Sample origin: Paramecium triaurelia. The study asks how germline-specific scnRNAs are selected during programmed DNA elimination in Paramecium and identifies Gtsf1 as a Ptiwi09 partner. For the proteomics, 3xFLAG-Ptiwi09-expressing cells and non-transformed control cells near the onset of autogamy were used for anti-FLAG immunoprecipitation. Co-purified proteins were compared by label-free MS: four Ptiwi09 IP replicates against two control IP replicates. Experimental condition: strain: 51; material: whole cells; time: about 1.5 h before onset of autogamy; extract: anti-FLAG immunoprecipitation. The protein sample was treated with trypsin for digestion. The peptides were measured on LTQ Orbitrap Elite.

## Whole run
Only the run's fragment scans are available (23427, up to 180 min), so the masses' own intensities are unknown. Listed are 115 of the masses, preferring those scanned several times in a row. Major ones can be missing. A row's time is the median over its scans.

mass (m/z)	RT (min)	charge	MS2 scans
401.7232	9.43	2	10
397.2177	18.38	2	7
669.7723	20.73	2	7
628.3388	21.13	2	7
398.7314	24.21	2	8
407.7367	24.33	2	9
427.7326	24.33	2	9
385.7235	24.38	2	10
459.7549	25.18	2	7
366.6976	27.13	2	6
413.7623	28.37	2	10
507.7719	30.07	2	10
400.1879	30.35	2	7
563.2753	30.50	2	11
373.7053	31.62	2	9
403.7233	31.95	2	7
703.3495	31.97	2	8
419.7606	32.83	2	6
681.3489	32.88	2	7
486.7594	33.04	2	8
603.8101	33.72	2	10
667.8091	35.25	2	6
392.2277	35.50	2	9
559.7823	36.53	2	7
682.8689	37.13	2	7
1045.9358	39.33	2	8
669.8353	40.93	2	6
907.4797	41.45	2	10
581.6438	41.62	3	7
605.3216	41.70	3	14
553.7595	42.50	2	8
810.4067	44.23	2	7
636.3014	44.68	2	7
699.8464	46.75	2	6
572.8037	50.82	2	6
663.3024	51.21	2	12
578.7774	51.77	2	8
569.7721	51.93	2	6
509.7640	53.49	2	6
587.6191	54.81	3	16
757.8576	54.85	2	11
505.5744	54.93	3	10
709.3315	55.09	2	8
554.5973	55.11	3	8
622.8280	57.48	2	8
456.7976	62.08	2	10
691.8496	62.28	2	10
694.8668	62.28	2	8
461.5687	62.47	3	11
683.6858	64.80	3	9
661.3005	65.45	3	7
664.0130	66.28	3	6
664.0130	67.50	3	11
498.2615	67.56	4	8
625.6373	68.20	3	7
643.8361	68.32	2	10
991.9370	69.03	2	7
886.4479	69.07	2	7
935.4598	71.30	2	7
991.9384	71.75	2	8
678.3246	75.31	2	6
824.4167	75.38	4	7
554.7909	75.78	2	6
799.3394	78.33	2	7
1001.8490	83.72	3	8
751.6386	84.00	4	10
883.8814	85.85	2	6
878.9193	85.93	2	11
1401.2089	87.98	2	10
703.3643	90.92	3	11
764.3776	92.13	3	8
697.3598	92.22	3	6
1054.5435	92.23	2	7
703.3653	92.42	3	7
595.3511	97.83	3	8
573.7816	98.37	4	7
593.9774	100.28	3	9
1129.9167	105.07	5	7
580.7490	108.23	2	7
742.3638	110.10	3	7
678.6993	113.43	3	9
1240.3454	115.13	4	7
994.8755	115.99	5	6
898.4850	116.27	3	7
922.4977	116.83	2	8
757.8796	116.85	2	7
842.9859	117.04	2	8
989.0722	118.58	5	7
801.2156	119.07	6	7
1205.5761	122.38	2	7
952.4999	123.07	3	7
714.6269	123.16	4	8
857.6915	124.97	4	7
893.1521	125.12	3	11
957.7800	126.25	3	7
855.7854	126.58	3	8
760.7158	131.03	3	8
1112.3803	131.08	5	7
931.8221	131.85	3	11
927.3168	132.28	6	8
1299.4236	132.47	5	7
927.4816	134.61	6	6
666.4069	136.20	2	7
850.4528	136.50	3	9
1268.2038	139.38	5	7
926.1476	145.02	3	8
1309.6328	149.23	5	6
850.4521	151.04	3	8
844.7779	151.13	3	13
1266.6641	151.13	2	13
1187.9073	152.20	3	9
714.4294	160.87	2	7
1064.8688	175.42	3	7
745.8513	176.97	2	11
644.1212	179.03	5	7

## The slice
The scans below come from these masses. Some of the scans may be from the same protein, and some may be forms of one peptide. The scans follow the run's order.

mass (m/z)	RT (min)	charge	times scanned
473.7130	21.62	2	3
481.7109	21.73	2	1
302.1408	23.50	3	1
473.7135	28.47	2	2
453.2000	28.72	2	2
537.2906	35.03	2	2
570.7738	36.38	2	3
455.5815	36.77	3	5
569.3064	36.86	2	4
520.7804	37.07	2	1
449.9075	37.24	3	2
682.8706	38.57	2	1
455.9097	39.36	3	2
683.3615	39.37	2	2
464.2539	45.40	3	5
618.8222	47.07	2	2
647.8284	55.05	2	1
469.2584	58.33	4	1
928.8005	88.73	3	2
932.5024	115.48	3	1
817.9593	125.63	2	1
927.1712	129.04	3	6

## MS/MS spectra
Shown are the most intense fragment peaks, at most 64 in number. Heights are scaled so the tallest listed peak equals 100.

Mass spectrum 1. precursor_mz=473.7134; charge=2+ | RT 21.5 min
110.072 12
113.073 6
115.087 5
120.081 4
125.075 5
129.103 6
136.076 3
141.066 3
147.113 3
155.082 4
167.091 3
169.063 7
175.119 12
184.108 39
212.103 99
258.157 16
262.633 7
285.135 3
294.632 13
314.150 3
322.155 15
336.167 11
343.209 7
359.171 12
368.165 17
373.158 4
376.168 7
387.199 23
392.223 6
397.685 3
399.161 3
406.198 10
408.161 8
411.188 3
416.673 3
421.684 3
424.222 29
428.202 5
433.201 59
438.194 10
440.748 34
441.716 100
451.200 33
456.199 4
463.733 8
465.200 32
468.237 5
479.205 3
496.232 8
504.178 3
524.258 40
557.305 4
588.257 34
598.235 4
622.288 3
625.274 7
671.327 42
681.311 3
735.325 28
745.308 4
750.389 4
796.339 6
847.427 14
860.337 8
Hits:
1. [Delta:H(2)C(2)]-ANFHEM[Oxidation]R: more likely than not
Source protein: Uncharacterized protein (POCTA_138.1.T0710179, A0A8S1VPL6, Paramecium octaurelia), if the peptide is right
Annotation:
175.12	y1
322.16	y2
451.20	y3
588.26	y4
294.63	y4^2
735.33	y5
368.17	y5^2
212.10	b2
359.17	b3
496.23	b4
625.27	b5
258.16	y2-CH4SO
387.20	y3-CH4SO
524.26	y4-CH4SO
262.63	y4-CH4SO^2
671.33	y5-CH4SO
336.17	y5-CH4SO^2
416.67	y6-NH3^2
479.21	b4-NH3
184.11	a2
468.24	a4
441.72	precursor-CH4SO^2
465.20	precursor-NH3^2
285.14	FH internal
110.07	imm. H
120.08	imm. F

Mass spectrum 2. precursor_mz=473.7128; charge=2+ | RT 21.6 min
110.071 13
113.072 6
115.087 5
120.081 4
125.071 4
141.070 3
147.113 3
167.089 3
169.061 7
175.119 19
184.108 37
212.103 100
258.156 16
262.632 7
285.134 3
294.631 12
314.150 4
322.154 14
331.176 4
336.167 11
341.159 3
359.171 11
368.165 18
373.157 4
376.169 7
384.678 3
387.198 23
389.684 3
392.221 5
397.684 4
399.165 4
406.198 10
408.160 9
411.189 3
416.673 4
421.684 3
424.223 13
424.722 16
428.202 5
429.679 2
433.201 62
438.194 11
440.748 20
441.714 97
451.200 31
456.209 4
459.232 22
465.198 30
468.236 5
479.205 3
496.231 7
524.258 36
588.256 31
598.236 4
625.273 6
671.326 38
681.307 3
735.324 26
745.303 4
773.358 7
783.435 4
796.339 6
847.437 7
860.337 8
Hits:
1. [Delta:H(2)C(2)]-ANFHEM[Oxidation]R: about even
Source protein: Uncharacterized protein (POCTA_138.1.T0710179, A0A8S1VPL6, Paramecium octaurelia), if the peptide is right
Annotation:
175.12	y1
322.15	y2
451.20	y3
588.26	y4
294.63	y4^2
735.32	y5
368.17	y5^2
212.10	b2
359.17	b3
496.23	b4
625.27	b5
258.16	y2-CH4SO
387.20	y3-CH4SO
524.26	y4-CH4SO
262.63	y4-CH4SO^2
671.33	y5-CH4SO
336.17	y5-CH4SO^2
416.67	y6-NH3^2
341.16	b3-H2O
479.21	b4-NH3
184.11	a2
331.18	a3
468.24	a4
441.71	precursor-CH4SO^2
465.20	precursor-NH3^2
285.13	FH internal
110.07	imm. H
120.08	imm. F

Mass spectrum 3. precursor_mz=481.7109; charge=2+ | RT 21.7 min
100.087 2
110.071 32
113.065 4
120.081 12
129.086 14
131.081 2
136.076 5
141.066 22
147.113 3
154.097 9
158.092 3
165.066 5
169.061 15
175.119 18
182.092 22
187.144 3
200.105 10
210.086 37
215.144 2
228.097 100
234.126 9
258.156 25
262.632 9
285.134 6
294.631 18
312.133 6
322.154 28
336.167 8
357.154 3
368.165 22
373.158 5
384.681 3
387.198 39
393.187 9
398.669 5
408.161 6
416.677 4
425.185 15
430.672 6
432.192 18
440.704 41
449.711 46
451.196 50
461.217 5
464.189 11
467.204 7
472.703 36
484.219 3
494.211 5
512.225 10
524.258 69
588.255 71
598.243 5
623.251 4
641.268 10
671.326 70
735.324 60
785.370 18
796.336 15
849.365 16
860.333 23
Hits:
1. [Acetyl]-ANFHEM[Oxidation]R: highly likely
Source protein: Uncharacterized protein (POCTA_138.1.T0710179, A0A8S1VPL6, Paramecium octaurelia)
Annotation:
175.12	y1
322.15	y2
451.20	y3
588.26	y4
294.63	y4^2
735.32	y5
368.17	y5^2
849.37	y6
425.19	y6^2
228.10	b2
512.23	b4
641.27	b5
158.09	y1-NH3
258.16	y2-CH4SO
387.20	y3-CH4SO
524.26	y4-CH4SO
262.63	y4-CH4SO^2
671.33	y5-CH4SO
336.17	y5-CH4SO^2
785.37	y6-CH4SO
393.19	y6-CH4SO^2
416.68	y6-NH3^2
210.09	b2-H2O
357.15	b3-H2O
494.21	b4-H2O
623.25	b5-H2O
312.13	b5-H2O^2
200.11	a2
449.71	precursor-CH4SO^2
472.70	precursor-H2O^2
285.13	FH internal
110.07	imm. H
120.08	imm. F

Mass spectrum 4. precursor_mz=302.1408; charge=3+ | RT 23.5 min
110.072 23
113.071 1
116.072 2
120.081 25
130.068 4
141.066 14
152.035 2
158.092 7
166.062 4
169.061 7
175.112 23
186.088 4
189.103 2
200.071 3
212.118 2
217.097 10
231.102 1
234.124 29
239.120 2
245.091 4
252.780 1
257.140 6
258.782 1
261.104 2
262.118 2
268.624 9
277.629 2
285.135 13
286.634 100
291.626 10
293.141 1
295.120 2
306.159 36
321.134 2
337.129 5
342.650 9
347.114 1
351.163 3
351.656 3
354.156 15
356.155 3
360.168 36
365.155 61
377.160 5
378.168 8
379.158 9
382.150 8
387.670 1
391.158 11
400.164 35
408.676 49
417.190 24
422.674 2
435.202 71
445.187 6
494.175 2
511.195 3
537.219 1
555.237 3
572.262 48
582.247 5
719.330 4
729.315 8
Hits:
1. ANFHEMR: almost certain
Source protein: Uncharacterized protein (POCTA_138.1.T0710179, A0A8S1VPL6, Paramecium octaurelia)
Annotation:
306.16	y2
435.20	y3
572.26	y4
286.63	y4^2
719.33	y5
360.17	y5^2
417.19	y6^2
186.09	b2
555.24	y4-NH3
277.63	y4-H2O^2
351.16	y5-H2O^2
351.66	y5-NH3^2
408.68	y6-NH3^2
169.06	b2-NH3
158.09	a2
234.12	NF-CO internal
257.14	FH-CO internal
262.12	NF internal
285.14	FH internal
110.07	imm. H
120.08	imm. F

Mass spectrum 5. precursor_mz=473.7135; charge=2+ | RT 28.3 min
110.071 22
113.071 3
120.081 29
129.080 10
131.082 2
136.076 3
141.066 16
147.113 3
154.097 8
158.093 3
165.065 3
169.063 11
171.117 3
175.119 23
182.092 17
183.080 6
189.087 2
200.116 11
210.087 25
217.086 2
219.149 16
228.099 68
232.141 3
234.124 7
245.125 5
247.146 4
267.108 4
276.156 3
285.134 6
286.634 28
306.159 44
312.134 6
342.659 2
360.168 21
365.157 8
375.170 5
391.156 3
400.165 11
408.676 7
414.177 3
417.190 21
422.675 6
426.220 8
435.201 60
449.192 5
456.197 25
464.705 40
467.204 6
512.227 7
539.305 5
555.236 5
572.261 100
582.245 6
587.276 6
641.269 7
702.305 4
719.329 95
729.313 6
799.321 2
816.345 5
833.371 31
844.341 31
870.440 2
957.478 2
Compared with scan 3, the neutral mass is about 15.99 Da lighter. Shared peaks include scan 3's b2, b4, b5 and y1. Moved by the same mass, divided by the ion's charge: scan 3's y2 to 306.16, y3 to 435.20, y4 to 572.26, y4^2 to 286.63, y5 to 719.33.
Hits:
1. [Acetyl]-ANFHEMR: highly likely
Source protein: Uncharacterized protein (POCTA_138.1.T0710179, A0A8S1VPL6, Paramecium octaurelia)
Annotation:
175.12	y1
306.16	y2
435.20	y3
572.26	y4
286.63	y4^2
719.33	y5
360.17	y5^2
833.37	y6
417.19	y6^2
228.10	b2
375.17	b3
512.23	b4
641.27	b5
158.09	y1-NH3
555.24	y4-NH3
702.31	y5-NH3
816.35	y6-NH3
408.68	y6-NH3^2
210.09	b2-H2O
312.13	b5-H2O^2
464.71	precursor-H2O^2
267.11	HE internal
285.13	FH internal
414.18	FHE internal
110.07	imm. H
120.08	imm. F

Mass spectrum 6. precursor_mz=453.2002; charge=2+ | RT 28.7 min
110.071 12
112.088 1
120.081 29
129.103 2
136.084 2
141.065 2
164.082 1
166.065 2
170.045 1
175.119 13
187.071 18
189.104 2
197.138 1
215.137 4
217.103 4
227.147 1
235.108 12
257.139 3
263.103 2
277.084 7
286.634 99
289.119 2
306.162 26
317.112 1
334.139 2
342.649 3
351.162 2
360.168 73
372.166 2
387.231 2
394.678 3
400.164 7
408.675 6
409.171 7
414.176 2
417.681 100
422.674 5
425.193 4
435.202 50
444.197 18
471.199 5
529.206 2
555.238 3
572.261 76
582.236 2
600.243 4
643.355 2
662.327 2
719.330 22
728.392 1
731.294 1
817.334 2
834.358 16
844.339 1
Relative to scan 4, the neutral mass is about 0.99 Da heavier. Shared peaks include that scan's y2, y3, y4, y4^2, y5 and y5^2. Shifted by that mass, divided by the ion's charge: that scan's b2 to 187.07, y6^2 to 417.68.
Hits:
1. AN[Deamidated]FHEMR: almost certain
Source protein: Uncharacterized protein (POCTA_138.1.T0710179, A0A8S1VPL6, Paramecium octaurelia)
Annotation:
175.12	y1
306.16	y2
435.20	y3
572.26	y4
286.63	y4^2
719.33	y5
360.17	y5^2
834.36	y6
417.68	y6^2
187.07	b2
334.14	b3
471.20	b4
600.24	b5
555.24	y4-NH3
351.16	y5-H2O^2
817.33	y6-NH3
408.68	y6-H2O^2
409.17	y6-NH3^2
170.05	b2-NH3
317.11	b3-NH3
582.24	b5-H2O
444.20	precursor-H2O^2
235.11	N[Deamidated]F-CO internal
263.10	N[Deamidated]F internal
400.16	N[Deamidated]FH internal
414.18	FHE internal
529.21	N[Deamidated]FHE internal
110.07	imm. H
112.09	imm. R-NH3
120.08	imm. F

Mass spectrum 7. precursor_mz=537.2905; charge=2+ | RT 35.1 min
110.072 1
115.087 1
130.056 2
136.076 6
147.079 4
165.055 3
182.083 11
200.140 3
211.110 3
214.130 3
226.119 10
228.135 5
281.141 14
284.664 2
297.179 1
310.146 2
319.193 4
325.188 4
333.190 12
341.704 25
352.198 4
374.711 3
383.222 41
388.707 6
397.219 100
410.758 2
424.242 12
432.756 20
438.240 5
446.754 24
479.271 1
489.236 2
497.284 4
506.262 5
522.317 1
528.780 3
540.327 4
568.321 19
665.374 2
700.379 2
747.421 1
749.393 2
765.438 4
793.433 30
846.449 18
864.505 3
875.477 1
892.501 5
Hits:
1. LNPSRPVYQ: highly likely
Source protein: Uncharacterized protein (POCTA_138.1.T0710179, A0A8S1VPL6, Paramecium octaurelia)
Annotation:
147.08	y1
506.26	y4
749.39	y6
846.45	y7
228.14	b2
325.19	b3
568.32	b5
284.66	b5^2
665.37	b6
333.19	b6^2
489.24	y4-NH3
211.11	b2-NH3
747.42	b7-NH3
200.14	a2
540.33	a5
528.78	precursor-NH3^2
700.38	PSRPVY internal
136.08	imm. Y

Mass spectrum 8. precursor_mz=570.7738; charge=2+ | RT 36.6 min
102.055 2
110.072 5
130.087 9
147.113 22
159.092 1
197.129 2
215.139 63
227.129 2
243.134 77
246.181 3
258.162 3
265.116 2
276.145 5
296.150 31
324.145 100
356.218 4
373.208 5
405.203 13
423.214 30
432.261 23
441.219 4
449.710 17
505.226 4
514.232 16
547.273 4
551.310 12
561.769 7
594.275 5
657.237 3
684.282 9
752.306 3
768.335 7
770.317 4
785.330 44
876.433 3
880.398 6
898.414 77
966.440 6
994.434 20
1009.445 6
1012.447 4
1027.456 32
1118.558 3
Hits:
1. LEITDSSPEK, carrying a sodium ion in place of a proton (+21.982 Da) at an undetermined site: highly likely
Source protein: Uncharacterized protein (POCTA_138.1.T0710179, A0A8S1VPL6, Paramecium octaurelia)
Annotation:
147.11	y1
373.21	y3
547.27	y5
684.28	y6
785.33	y7
898.41	y8
449.71	y8^2
1027.46	y9
514.23	y9^2
243.13	b2
356.22	b3
594.28	b5
768.34	b7
994.43	b9
130.09	y1-NH3
880.40	y8-H2O
1009.45	y9-H2O
505.23	y9-H2O^2
215.14	a2
966.44	a9
561.77	precursor-H2O^2
102.06	imm. E

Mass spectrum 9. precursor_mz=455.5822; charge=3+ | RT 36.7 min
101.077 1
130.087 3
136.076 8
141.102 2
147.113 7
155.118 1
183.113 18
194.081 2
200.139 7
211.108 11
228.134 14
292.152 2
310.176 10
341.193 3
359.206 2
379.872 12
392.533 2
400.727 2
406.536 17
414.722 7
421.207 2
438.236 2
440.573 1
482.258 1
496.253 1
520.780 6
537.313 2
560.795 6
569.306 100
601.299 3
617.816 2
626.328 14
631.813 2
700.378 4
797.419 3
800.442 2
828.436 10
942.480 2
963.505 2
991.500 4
Against scan 7, the neutral mass is about 291.16 Da heavier. Recurring here: scan 7's b2. Moved by the same mass: scan 7's y1 to 438.24 (y3 here), y4 to 797.42 (y6 here).
Hits:
1. LNPSRPVYQYK: almost certain
Source protein: Uncharacterized protein (POCTA_138.1.T0710179, A0A8S1VPL6, Paramecium octaurelia)
Annotation:
147.11	y1
310.18	y2
438.24	y3
601.30	y4
797.42	y6
520.78	y8^2
569.31	y9^2
379.87	y9^3
626.33	y10^2
228.13	b2
130.09	y1-NH3
421.21	y3-NH3
560.80	y9-NH3^2
617.82	y10-NH3^2
211.11	b2-NH3
200.14	a2
341.19	PSR internal
537.31	PSRPV internal
700.38	PSRPVY internal
136.08	imm. Y

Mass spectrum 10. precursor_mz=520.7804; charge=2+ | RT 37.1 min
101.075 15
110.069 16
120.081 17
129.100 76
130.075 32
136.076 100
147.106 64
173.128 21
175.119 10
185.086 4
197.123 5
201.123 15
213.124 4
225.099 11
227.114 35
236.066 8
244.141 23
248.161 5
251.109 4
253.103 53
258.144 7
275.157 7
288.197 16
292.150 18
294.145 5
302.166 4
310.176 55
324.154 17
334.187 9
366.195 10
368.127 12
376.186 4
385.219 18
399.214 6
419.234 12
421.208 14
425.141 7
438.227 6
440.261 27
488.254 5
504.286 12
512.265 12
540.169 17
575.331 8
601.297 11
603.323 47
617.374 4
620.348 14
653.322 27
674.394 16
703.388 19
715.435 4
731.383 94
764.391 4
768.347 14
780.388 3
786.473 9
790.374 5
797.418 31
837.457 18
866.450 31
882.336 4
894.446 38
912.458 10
Compared with scan 9, this peptide measures about 324.18 Da lighter. Recurring here: scan 9's y2, y4 and y6.
Hits:
1. SRPVYQYK: highly likely
Source protein: Uncharacterized protein (POCTA_138.1.T0710179, A0A8S1VPL6, Paramecium octaurelia)
Annotation:
310.18	y2
601.30	y4
797.42	y6
399.21	y6^2
244.14	b2
440.26	b4
603.32	b5
302.17	b5^2
731.38	b6
366.20	b6^2
894.45	b7
129.10	y1-H2O
421.21	y3-NH3
780.39	y6-NH3
227.11	b2-NH3
575.33	a5
703.39	a6
866.45	a7
512.27	precursor-NH3^2
136.08	imm. Y

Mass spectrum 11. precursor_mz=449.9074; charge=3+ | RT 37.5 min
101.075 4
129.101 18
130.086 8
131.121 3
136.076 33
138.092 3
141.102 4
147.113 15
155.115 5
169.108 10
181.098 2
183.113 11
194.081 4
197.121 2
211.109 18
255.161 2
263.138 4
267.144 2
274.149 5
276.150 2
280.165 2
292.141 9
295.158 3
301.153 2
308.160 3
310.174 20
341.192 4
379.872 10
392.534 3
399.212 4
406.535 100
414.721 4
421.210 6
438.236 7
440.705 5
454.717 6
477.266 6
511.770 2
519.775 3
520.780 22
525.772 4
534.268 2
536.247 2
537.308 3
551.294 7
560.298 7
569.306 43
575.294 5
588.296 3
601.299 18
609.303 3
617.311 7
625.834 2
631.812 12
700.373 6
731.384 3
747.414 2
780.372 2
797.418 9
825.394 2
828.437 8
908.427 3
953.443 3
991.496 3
Relative to scan 9, the neutral mass is about 17.02 Da lighter. The peaks in common include that scan's y1, y2, y3, y4, y6, y8^2, y9^2 and y9^3. Moved by the same mass: scan 9's b2 to 211.11.
Hits:
1. LN[Ammonia-loss]PSRPVYQYK: more likely than not
Source protein: Uncharacterized protein (POCTA_138.1.T0710179, A0A8S1VPL6, Paramecium octaurelia), if the peptide is right
Annotation:
147.11	y1
310.17	y2
438.24	y3
601.30	y4
301.15	y4^2
700.37	y5
797.42	y6
399.21	y6^2
477.27	y7^2
520.78	y8^2
569.31	y9^2
379.87	y9^3
211.11	b2
308.16	b3
551.29	b5
276.15	b5^2
747.41	b7
519.78	b9^2
129.10	y1-H2O
130.09	y1-NH3
421.21	y3-NH3
511.77	y8-H2O^2
560.30	y9-H2O^2
609.30	y10-NH3^2
194.08	b2-NH3
534.27	b5-NH3
267.14	b5-H2O^2
183.11	a2
280.17	a3
263.14	VY internal
341.19	PSR internal
136.08	imm. Y

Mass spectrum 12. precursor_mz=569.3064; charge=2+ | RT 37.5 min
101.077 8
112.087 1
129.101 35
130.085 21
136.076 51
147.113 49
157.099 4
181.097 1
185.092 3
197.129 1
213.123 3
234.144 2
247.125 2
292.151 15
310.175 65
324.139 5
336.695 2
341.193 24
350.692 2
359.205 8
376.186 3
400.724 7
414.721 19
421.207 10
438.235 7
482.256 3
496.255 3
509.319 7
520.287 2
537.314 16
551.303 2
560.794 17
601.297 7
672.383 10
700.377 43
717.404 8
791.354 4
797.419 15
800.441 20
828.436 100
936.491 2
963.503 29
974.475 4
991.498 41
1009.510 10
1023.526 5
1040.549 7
Against scan 10, this peptide measures about 97.05 Da heavier. Recurring here: that scan's y2, y4 and y6. Moved by the same mass, divided by the ion's charge: that scan's b2 to 341.19 (b3 here), b4 to 537.31 (b5 here), b5 to 700.38 (b6 here), b5^2 to 350.69 (b6^2 here), b6 to 828.44 (b7 here).
Hits:
1. PSRPVYQYK: almost certain
Source protein: Uncharacterized protein (POCTA_138.1.T0710179, A0A8S1VPL6, Paramecium octaurelia)
Annotation:
147.11	y1
310.18	y2
438.24	y3
601.30	y4
797.42	y6
1040.55	y8
185.09	b2
341.19	b3
537.31	b5
700.38	b6
350.69	b6^2
828.44	b7
414.72	b7^2
991.50	b8
496.26	b8^2
129.10	y1-H2O
130.09	y1-NH3
421.21	y3-NH3
936.49	y7-NH3
1023.53	y8-NH3
520.29	b5-NH3
974.48	b8-NH3
157.10	a2
509.32	a5
672.38	a6
800.44	a7
963.50	a8
560.79	precursor-NH3^2
197.13	PV internal
112.09	imm. R-NH3
136.08	imm. Y

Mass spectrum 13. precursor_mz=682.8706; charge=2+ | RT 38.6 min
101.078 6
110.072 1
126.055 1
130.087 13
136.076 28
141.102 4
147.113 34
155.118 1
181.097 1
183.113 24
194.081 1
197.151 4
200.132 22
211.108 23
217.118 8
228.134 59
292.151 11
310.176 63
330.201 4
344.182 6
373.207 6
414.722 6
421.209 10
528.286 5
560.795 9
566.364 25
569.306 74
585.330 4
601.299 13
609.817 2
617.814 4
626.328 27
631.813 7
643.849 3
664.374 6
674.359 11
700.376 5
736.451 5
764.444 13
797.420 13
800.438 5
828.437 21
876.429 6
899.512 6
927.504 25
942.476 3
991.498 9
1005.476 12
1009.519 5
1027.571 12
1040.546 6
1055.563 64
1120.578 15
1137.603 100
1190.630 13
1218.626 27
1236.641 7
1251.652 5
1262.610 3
Same neutral mass as scan 9, in a different charge state, but 2 min later. Recurring here: scan 9's b2, y1, y2, y4, y6, y9^2 and y10^2.
Hits:
1. LNPSRPVYQYK: almost certain
Source protein: Uncharacterized protein (POCTA_138.1.T0710179, A0A8S1VPL6, Paramecium octaurelia)
Annotation:
147.11	y1
310.18	y2
601.30	y4
797.42	y6
1040.55	y8
1137.60	y9
569.31	y9^2
1251.65	y10
626.33	y10^2
228.13	b2
764.44	b7
927.50	b8
1055.56	b9
528.29	b9^2
1218.63	b10
609.82	b10^2
130.09	y1-NH3
421.21	y3-NH3
1120.58	y9-NH3
560.80	y9-NH3^2
617.81	y10-NH3^2
211.11	b2-NH3
736.45	a7
899.51	a8
1027.57	a9
1190.63	a10
674.36	precursor-NH3^2
700.38	PSRPVY internal
136.08	imm. Y

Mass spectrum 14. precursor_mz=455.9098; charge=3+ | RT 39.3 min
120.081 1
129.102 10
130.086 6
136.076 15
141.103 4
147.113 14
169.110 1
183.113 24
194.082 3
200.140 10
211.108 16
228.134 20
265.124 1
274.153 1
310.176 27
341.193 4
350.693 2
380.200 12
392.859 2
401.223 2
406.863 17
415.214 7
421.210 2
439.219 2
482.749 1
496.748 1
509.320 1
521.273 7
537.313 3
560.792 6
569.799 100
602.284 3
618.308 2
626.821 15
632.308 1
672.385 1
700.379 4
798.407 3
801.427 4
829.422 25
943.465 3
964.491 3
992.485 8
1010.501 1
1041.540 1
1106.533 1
Relative to scan 13, the neutral mass is about 0.98 Da heavier. The peaks in common include scan 13's b2, y1 and y2. Moved by the same mass, divided by the ion's charge: that scan's y4 to 602.28, y6 to 798.41, y8 to 1041.54, y9^2 to 569.80, y10^2 to 626.82.
Hits:
1. LNPSRPVYQ[Deamidated]YK: almost certain
Source protein: Uncharacterized protein (POCTA_138.1.T0710179, A0A8S1VPL6, Paramecium octaurelia)
Annotation:
147.11	y1
310.18	y2
439.22	y3
602.28	y4
798.41	y6
1041.54	y8
521.27	y8^2
569.80	y9^2
380.20	y9^3
626.82	y10^2
228.13	b2
129.10	y1-H2O
130.09	y1-NH3
421.21	y3-H2O
560.79	y9-H2O^2
618.31	y10-NH3^2
211.11	b2-NH3
200.14	a2
341.19	PSR internal
537.31	PSRPV internal
700.38	PSRPVY internal
136.08	imm. Y

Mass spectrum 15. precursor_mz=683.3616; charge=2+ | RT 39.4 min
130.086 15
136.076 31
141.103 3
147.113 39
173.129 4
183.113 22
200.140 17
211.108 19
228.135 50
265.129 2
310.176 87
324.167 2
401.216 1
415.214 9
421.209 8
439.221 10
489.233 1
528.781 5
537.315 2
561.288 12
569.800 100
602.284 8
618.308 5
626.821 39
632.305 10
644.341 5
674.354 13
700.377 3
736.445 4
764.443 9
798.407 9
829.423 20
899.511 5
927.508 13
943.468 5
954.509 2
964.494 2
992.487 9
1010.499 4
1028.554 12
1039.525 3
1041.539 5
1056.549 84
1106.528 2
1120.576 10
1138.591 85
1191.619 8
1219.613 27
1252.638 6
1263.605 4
Same neutral mass as scan 14, at another charge and at about the same time. Shared peaks include that scan's y1, y2, y3, y4, y6, y8, y9^2 and y10^2.
Hits:
1. LNPSRPVYQ[Deamidated]YK: almost certain
Source protein: Uncharacterized protein (POCTA_138.1.T0710179, A0A8S1VPL6, Paramecium octaurelia)
Annotation:
147.11	y1
310.18	y2
439.22	y3
602.28	y4
798.41	y6
954.51	y7
1041.54	y8
1138.59	y9
569.80	y9^2
1252.64	y10
626.82	y10^2
228.14	b2
764.44	b7
927.51	b8
1056.55	b9
528.78	b9^2
1219.61	b10
130.09	y1-NH3
421.21	y3-H2O
1120.58	y9-H2O
561.29	y9-NH3^2
618.31	y10-NH3^2
211.11	b2-NH3
1039.53	b9-NH3
200.14	a2
736.45	a7
899.51	a8
1028.55	a9
1191.62	a10
674.35	precursor-H2O^2
489.23	PVYQ[Deamidated] internal
537.32	PSRPV internal
700.38	PSRPVY internal
136.08	imm. Y

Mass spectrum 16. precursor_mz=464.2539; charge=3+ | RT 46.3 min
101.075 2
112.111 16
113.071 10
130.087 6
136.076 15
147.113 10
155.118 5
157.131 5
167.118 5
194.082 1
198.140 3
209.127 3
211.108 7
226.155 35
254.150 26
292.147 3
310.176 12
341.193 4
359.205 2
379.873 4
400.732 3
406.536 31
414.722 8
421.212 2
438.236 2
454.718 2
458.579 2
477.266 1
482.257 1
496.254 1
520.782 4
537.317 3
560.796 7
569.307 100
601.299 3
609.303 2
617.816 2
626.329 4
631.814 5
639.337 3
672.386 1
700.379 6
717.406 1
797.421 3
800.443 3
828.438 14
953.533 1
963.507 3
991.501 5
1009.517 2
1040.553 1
Compared with scan 13, this peptide measures about 26.01 Da heavier. Recurring here: that scan's y1, y2, y4, y6, y8, y9^2 and y10^2. Moved by the same mass: scan 13's b2 to 254.15.
Hits:
1. [Delta:H(2)C(2)]-LNPSRPVYQYK: highly likely
Source protein: Uncharacterized protein (POCTA_138.1.T0710179, A0A8S1VPL6, Paramecium octaurelia)
Annotation:
147.11	y1
310.18	y2
601.30	y4
797.42	y6
1040.55	y8
520.78	y8^2
569.31	y9^2
379.87	y9^3
626.33	y10^2
254.15	b2
438.24	b4
477.27	b8^2
130.09	y1-NH3
211.11	y3-NH3^2
560.80	y9-NH3^2
617.82	y10-NH3^2
421.21	b4-NH3
112.11	a1
226.16	a2
458.58	precursor-NH3^3
341.19	PSR internal
537.32	PSRPV internal
700.38	PSRPVY internal
136.08	imm. Y

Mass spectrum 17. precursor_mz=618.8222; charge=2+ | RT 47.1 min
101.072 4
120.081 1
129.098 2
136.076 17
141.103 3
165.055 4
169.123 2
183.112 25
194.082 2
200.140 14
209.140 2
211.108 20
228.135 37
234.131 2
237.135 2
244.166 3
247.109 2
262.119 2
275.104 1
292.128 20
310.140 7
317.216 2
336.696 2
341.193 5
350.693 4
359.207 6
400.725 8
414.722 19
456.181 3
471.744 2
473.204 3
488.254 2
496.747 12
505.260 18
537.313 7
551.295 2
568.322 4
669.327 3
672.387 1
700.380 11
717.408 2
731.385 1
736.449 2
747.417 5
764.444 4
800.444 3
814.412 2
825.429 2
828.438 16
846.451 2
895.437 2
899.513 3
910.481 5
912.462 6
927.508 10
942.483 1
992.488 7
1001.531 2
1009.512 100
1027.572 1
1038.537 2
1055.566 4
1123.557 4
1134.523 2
Relative to scan 9, this peptide measures about 128.09 Da lighter. Recurring here: that scan's b2. Moved by the same mass, divided by the ion's charge: scan 9's y3 to 310.14 (y2 here), y4 to 473.20 (y3 here), y6 to 669.33 (y5 here), y9^2 to 505.26 (y8^2 here).
Hits:
1. LNPSRPVYQY: almost certain
Source protein: Uncharacterized protein (POCTA_138.1.T0710179, A0A8S1VPL6, Paramecium octaurelia)
Annotation:
310.14	y2
473.20	y3
669.33	y5
825.43	y6
912.46	y7
1009.51	y8
505.26	y8^2
1123.56	y9
228.14	b2
568.32	b5
764.44	b7
927.51	b8
1055.57	b9
292.13	y2-H2O
456.18	y3-NH3
895.44	y7-NH3
992.49	y8-NH3
496.75	y8-NH3^2
211.11	b2-NH3
551.30	b5-NH3
747.42	b7-NH3
910.48	b8-NH3
1038.54	b9-NH3
200.14	a2
736.45	a7
899.51	a8
1027.57	a9
341.19	PSR internal
488.25	PVYQ internal
537.31	PSRPV internal
700.38	PSRPVY internal
101.07	imm. Q
136.08	imm. Y

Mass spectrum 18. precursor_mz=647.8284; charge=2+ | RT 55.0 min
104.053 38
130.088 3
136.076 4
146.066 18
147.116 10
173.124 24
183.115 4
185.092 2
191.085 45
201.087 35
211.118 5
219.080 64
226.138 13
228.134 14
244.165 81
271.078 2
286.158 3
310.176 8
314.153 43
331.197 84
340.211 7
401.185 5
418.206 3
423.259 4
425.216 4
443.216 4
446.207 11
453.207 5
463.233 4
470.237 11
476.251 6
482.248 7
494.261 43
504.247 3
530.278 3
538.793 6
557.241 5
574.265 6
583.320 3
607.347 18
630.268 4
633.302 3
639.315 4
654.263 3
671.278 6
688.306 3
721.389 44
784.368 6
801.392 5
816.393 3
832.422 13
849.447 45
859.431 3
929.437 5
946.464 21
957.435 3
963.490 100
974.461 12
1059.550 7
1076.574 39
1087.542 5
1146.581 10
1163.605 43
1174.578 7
Hits:
1. MSLNQNIYSPK: almost certain
Source protein: Uncharacterized protein (POCTA_138.1.T0710179, A0A8S1VPL6, Paramecium octaurelia)
Annotation:
244.17	y2
331.20	y3
494.26	y4
607.35	y5
721.39	y6
849.45	y7
963.49	y8
482.25	y8^2
1076.57	y9
538.79	y9^2
1163.61	y10
219.08	b2
446.21	b4
574.27	b5
688.31	b6
801.39	b7
130.09	y1-NH3
476.25	y4-H2O
832.42	y7-NH3
946.46	y8-NH3
1059.55	y9-NH3
530.28	y9-NH3^2
1146.58	y10-NH3
314.15	b3-H2O
557.24	b5-NH3
671.28	b6-NH3
784.37	b7-NH3
191.09	a2
639.32	precursor-NH3^2
185.09	SP internal
228.13	LN internal
470.24	LNQN internal
104.05	imm. M
136.08	imm. Y

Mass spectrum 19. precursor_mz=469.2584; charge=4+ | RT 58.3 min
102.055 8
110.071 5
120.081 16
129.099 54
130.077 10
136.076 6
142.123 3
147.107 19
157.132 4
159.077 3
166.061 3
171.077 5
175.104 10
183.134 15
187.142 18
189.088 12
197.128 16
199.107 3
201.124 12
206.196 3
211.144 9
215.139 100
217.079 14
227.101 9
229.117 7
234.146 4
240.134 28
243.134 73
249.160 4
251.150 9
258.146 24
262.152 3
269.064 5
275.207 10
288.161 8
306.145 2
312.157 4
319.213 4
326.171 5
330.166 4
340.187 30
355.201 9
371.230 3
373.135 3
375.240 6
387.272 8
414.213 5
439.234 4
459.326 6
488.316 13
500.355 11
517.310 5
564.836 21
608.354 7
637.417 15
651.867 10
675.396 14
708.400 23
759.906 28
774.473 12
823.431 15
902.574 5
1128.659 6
Hits:
1. LEITDSSPEKVSEALKK: almost certain
Source protein: Uncharacterized protein (POCTA_138.1.T0710179, A0A8S1VPL6, Paramecium octaurelia)
Annotation:
275.21	y2
459.33	y4
675.40	y6
774.47	y7
902.57	y8
1128.66	y10
564.84	y10^2
608.35	y11^2
651.87	y12^2
759.91	y14^2
243.13	b2
215.14	a2
312.16	ITD-H2O internal
330.17	ITD internal
355.20	PEK internal
102.06	imm. E

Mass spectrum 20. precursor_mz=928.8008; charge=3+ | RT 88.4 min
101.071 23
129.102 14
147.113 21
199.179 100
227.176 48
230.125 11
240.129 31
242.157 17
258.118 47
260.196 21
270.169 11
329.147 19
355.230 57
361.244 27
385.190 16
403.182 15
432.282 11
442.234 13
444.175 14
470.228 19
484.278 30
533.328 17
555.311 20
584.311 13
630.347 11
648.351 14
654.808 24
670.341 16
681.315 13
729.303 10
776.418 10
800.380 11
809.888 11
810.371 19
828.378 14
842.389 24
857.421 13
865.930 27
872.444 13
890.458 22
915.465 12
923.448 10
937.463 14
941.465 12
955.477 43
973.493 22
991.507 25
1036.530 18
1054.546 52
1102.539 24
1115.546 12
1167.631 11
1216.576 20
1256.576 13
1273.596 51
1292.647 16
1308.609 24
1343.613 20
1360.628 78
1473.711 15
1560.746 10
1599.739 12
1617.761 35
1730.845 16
Hits:
1. LIQEADN[Ammonia-loss]GLVLGSLSGNETNQDTATLK: more likely than not
Source protein: Uncharacterized protein (POCTA_138.1.T0710179, A0A8S1VPL6, Paramecium octaurelia), if the peptide is right
Annotation:
147.11	y1
260.20	y2
361.24	y3
432.28	y4
533.33	y5
648.35	y6
776.42	y7
890.46	y8
991.51	y9
1115.55	y22^2
227.18	b2
355.23	b3
484.28	b4
555.31	b5
670.34	b6
937.46	b9
1036.53	b10
129.10	y1-H2O
630.35	y6-H2O
872.44	y8-H2O
973.49	y9-H2O
1102.54	y10-H2O
1216.58	y11-H2O
1273.60	y12-H2O
1360.63	y13-H2O
681.32	y13-NH3^2
1473.71	y14-H2O
1560.75	y15-H2O
1617.76	y16-H2O
809.89	y16-NH3^2
1730.85	y17-H2O
865.93	y17-H2O^2
915.47	y18-H2O^2
199.18	a2
329.15	QEA internal
444.18	QEAD internal
101.07	imm. Q

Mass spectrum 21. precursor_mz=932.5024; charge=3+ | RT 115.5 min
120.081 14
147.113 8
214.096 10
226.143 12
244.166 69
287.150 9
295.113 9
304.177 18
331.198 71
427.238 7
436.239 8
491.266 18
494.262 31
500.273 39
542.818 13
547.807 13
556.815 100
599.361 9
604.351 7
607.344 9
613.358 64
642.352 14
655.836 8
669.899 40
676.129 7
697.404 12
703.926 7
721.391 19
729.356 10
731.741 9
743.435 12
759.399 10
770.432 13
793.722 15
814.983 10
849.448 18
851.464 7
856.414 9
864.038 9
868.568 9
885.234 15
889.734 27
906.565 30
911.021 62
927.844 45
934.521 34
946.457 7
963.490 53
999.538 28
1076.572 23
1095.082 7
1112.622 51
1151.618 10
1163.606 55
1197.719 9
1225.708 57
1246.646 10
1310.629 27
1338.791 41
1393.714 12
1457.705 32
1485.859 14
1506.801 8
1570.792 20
Relative to scan 18, the neutral mass is about 1500.84 Da heavier. Shared peaks include that scan's y3, y4, y5, y6, y7, y8, y9 and y10.
Hits:
1. FRPQLQTQLILFM[Oxidation]SLNQNIYSPK: almost certain
Source protein: Uncharacterized protein (POCTA_138.1.T0710179, A0A8S1VPL6, Paramecium octaurelia)
Annotation:
147.11	y1
244.17	y2
331.20	y3
494.26	y4
607.34	y5
721.39	y6
849.45	y7
963.49	y8
1076.57	y9
1163.61	y10
1457.71	y12
729.36	y12^2
1570.79	y13
304.18	b2
770.43	b6
436.24	b7^2
999.54	b8
500.27	b8^2
1112.62	b9
556.82	b9^2
1225.71	b10
613.36	b10^2
1338.79	b11
669.90	b11^2
1485.86	b12
743.44	b12^2
1095.08	b18^2
1151.62	b19^2
946.46	y8-NH3
1246.65	y11-CH4SO
1393.71	y12-CH4SO
1506.80	y13-CH4SO
287.15	b2-NH3
427.24	b7-H2O^2
491.27	b8-H2O^2
547.81	b9-H2O^2
604.35	b10-H2O^2
851.46	b14-H2O^2
1197.72	a10
295.11	FM[Oxidation] internal
120.08	imm. F

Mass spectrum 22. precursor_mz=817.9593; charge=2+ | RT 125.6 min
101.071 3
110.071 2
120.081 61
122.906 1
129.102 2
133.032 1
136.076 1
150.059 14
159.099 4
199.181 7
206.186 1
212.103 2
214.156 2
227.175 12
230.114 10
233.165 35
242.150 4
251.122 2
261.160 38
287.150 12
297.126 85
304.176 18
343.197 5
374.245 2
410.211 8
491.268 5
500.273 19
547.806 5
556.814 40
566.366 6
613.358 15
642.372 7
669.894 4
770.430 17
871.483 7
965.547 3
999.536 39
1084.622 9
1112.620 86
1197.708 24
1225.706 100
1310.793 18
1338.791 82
Against scan 21, this peptide measures about 1160.58 Da lighter. The peaks in common include scan 21's b8, b8^2, b9, b9^2, b10, b10^2, b11 and b11^2. Shifted by that mass: scan 21's y12 to 297.13 (y2 here), y13 to 410.21 (y3 here).
Hits:
1. FRPQLQTQLILFM: almost certain
Source protein: Uncharacterized protein (POCTA_138.1.T0710179, A0A8S1VPL6, Paramecium octaurelia)
Annotation:
150.06	y1
297.13	y2
410.21	y3
304.18	b2
642.37	b5
770.43	b6
871.48	b7
999.54	b8
500.27	b8^2
1112.62	b9
556.81	b9^2
1225.71	b10
613.36	b10^2
1338.79	b11
669.89	b11^2
287.15	b2-NH3
491.27	b8-H2O^2
547.81	b9-H2O^2
1084.62	a9
1197.71	a10
1310.79	a11
199.18	LI-CO internal
212.10	QT-H2O internal
214.16	QL-CO internal
227.18	LI internal
230.11	QT internal
233.17	LF-CO internal
242.15	QL internal
261.16	LF internal
343.20	LQT internal
374.25	ILF internal
101.07	imm. Q
120.08	imm. F

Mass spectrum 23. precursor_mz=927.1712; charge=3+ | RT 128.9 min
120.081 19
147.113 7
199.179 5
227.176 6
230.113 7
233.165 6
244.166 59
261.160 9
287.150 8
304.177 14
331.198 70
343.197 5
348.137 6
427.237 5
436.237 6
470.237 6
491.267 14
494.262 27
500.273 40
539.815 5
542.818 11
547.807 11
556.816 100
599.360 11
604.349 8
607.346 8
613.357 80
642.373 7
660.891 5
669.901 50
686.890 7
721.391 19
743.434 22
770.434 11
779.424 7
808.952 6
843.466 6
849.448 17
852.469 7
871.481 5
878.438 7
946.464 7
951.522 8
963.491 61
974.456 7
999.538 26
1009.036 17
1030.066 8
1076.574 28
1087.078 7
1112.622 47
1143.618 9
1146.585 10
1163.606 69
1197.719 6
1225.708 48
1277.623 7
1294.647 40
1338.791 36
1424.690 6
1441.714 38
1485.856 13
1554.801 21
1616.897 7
Compared with scan 21, this peptide measures about 15.99 Da lighter. Recurring here: that scan's y3, y4, y5, y6, y7, y8, y9 and y10. Moved by the same mass, divided by the ion's charge: that scan's b18^2 to 1087.08, b19^2 to 1143.62, y12 to 1441.71, y13 to 1554.80.
Hits:
1. FRPQLQTQLILFMSLNQNIYSPK: almost certain
Source protein: Uncharacterized protein (POCTA_138.1.T0710179, A0A8S1VPL6, Paramecium octaurelia)
Annotation:
147.11	y1
244.17	y2
331.20	y3
494.26	y4
607.35	y5
721.39	y6
849.45	y7
963.49	y8
1076.57	y9
1163.61	y10
1294.65	y11
1441.71	y12
1554.80	y13
304.18	b2
642.37	b5
770.43	b6
871.48	b7
999.54	b8
500.27	b8^2
1112.62	b9
556.82	b9^2
1225.71	b10
613.36	b10^2
1338.79	b11
669.90	b11^2
1485.86	b12
743.43	b12^2
1616.90	b13
808.95	b13^2
852.47	b14^2
1030.07	b17^2
1087.08	b18^2
1143.62	b19^2
946.46	y8-NH3
1146.59	y10-NH3
1277.62	y11-NH3
1424.69	y12-NH3
287.15	b2-NH3
427.24	b7-H2O^2
491.27	b8-H2O^2
547.81	b9-H2O^2
604.35	b10-H2O^2
660.89	b11-H2O^2
843.47	b14-H2O^2
1197.72	a10
227.18	LI internal
230.11	QT internal
233.17	LF-CO internal
261.16	LF internal
343.20	LQT internal
470.24	LNQN internal
120.08	imm. F

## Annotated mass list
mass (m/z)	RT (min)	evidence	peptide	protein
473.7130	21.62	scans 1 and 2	[Delta:H(2)C(2)]-ANFHEM[Oxidation]R (uncertain)	Uncharacterized protein (A0A8S1VPL6), if the peptide is right
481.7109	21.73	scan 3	[Acetyl]-ANFHEM[Oxidation]R	Uncharacterized protein (A0A8S1VPL6)
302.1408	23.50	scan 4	ANFHEMR	Uncharacterized protein (A0A8S1VPL6)
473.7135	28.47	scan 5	[Acetyl]-ANFHEMR	Uncharacterized protein (A0A8S1VPL6)
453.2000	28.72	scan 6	AN[Deamidated]FHEMR	Uncharacterized protein (A0A8S1VPL6)
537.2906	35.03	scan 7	LNPSRPVYQ	Uncharacterized protein (A0A8S1VPL6)
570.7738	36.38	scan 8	LEITDSSPEK with a sodium ion in place of a proton (+21.982 Da) (unlocalised)	Uncharacterized protein (A0A8S1VPL6)
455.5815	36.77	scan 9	LNPSRPVYQYK	Uncharacterized protein (A0A8S1VPL6)
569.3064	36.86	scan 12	PSRPVYQYK	Uncharacterized protein (A0A8S1VPL6)
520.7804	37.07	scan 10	SRPVYQYK	Uncharacterized protein (A0A8S1VPL6)
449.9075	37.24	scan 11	LN[Ammonia-loss]PSRPVYQYK (uncertain)	Uncharacterized protein (A0A8S1VPL6), if the peptide is right
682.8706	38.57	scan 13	LNPSRPVYQYK	Uncharacterized protein (A0A8S1VPL6)
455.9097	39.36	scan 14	LNPSRPVYQ[Deamidated]YK	Uncharacterized protein (A0A8S1VPL6)
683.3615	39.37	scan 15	LNPSRPVYQ[Deamidated]YK	Uncharacterized protein (A0A8S1VPL6)
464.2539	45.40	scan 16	[Delta:H(2)C(2)]-LNPSRPVYQYK	Uncharacterized protein (A0A8S1VPL6)
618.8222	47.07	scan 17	LNPSRPVYQY	Uncharacterized protein (A0A8S1VPL6)
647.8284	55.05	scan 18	MSLNQNIYSPK	Uncharacterized protein (A0A8S1VPL6)
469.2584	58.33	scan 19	LEITDSSPEKVSEALKK	Uncharacterized protein (A0A8S1VPL6)
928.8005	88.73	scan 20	LIQEADN[Ammonia-loss]GLVLGSLSGNETNQDTATLK (uncertain)	Uncharacterized protein (A0A8S1VPL6), if the peptide is right
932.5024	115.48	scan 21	FRPQLQTQLILFM[Oxidation]SLNQNIYSPK	Uncharacterized protein (A0A8S1VPL6)
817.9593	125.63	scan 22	FRPQLQTQLILFM	Uncharacterized protein (A0A8S1VPL6)
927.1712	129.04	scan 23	FRPQLQTQLILFMSLNQNIYSPK	Uncharacterized protein (A0A8S1VPL6)

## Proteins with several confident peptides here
- Scans 3, 4, 5, 6, 7, 8, 9, 10, 12, 13, 14, 15, 16, 17, 18, 19, 21, 22 and 23: 11 peptides of Uncharacterized protein (POCTA_138.1.T0710179, A0A8S1VPL6, Paramecium octaurelia). These scans cover residues 9-66 of its 774 residues. Scans 1, 2, 11 and 20 may belong here too.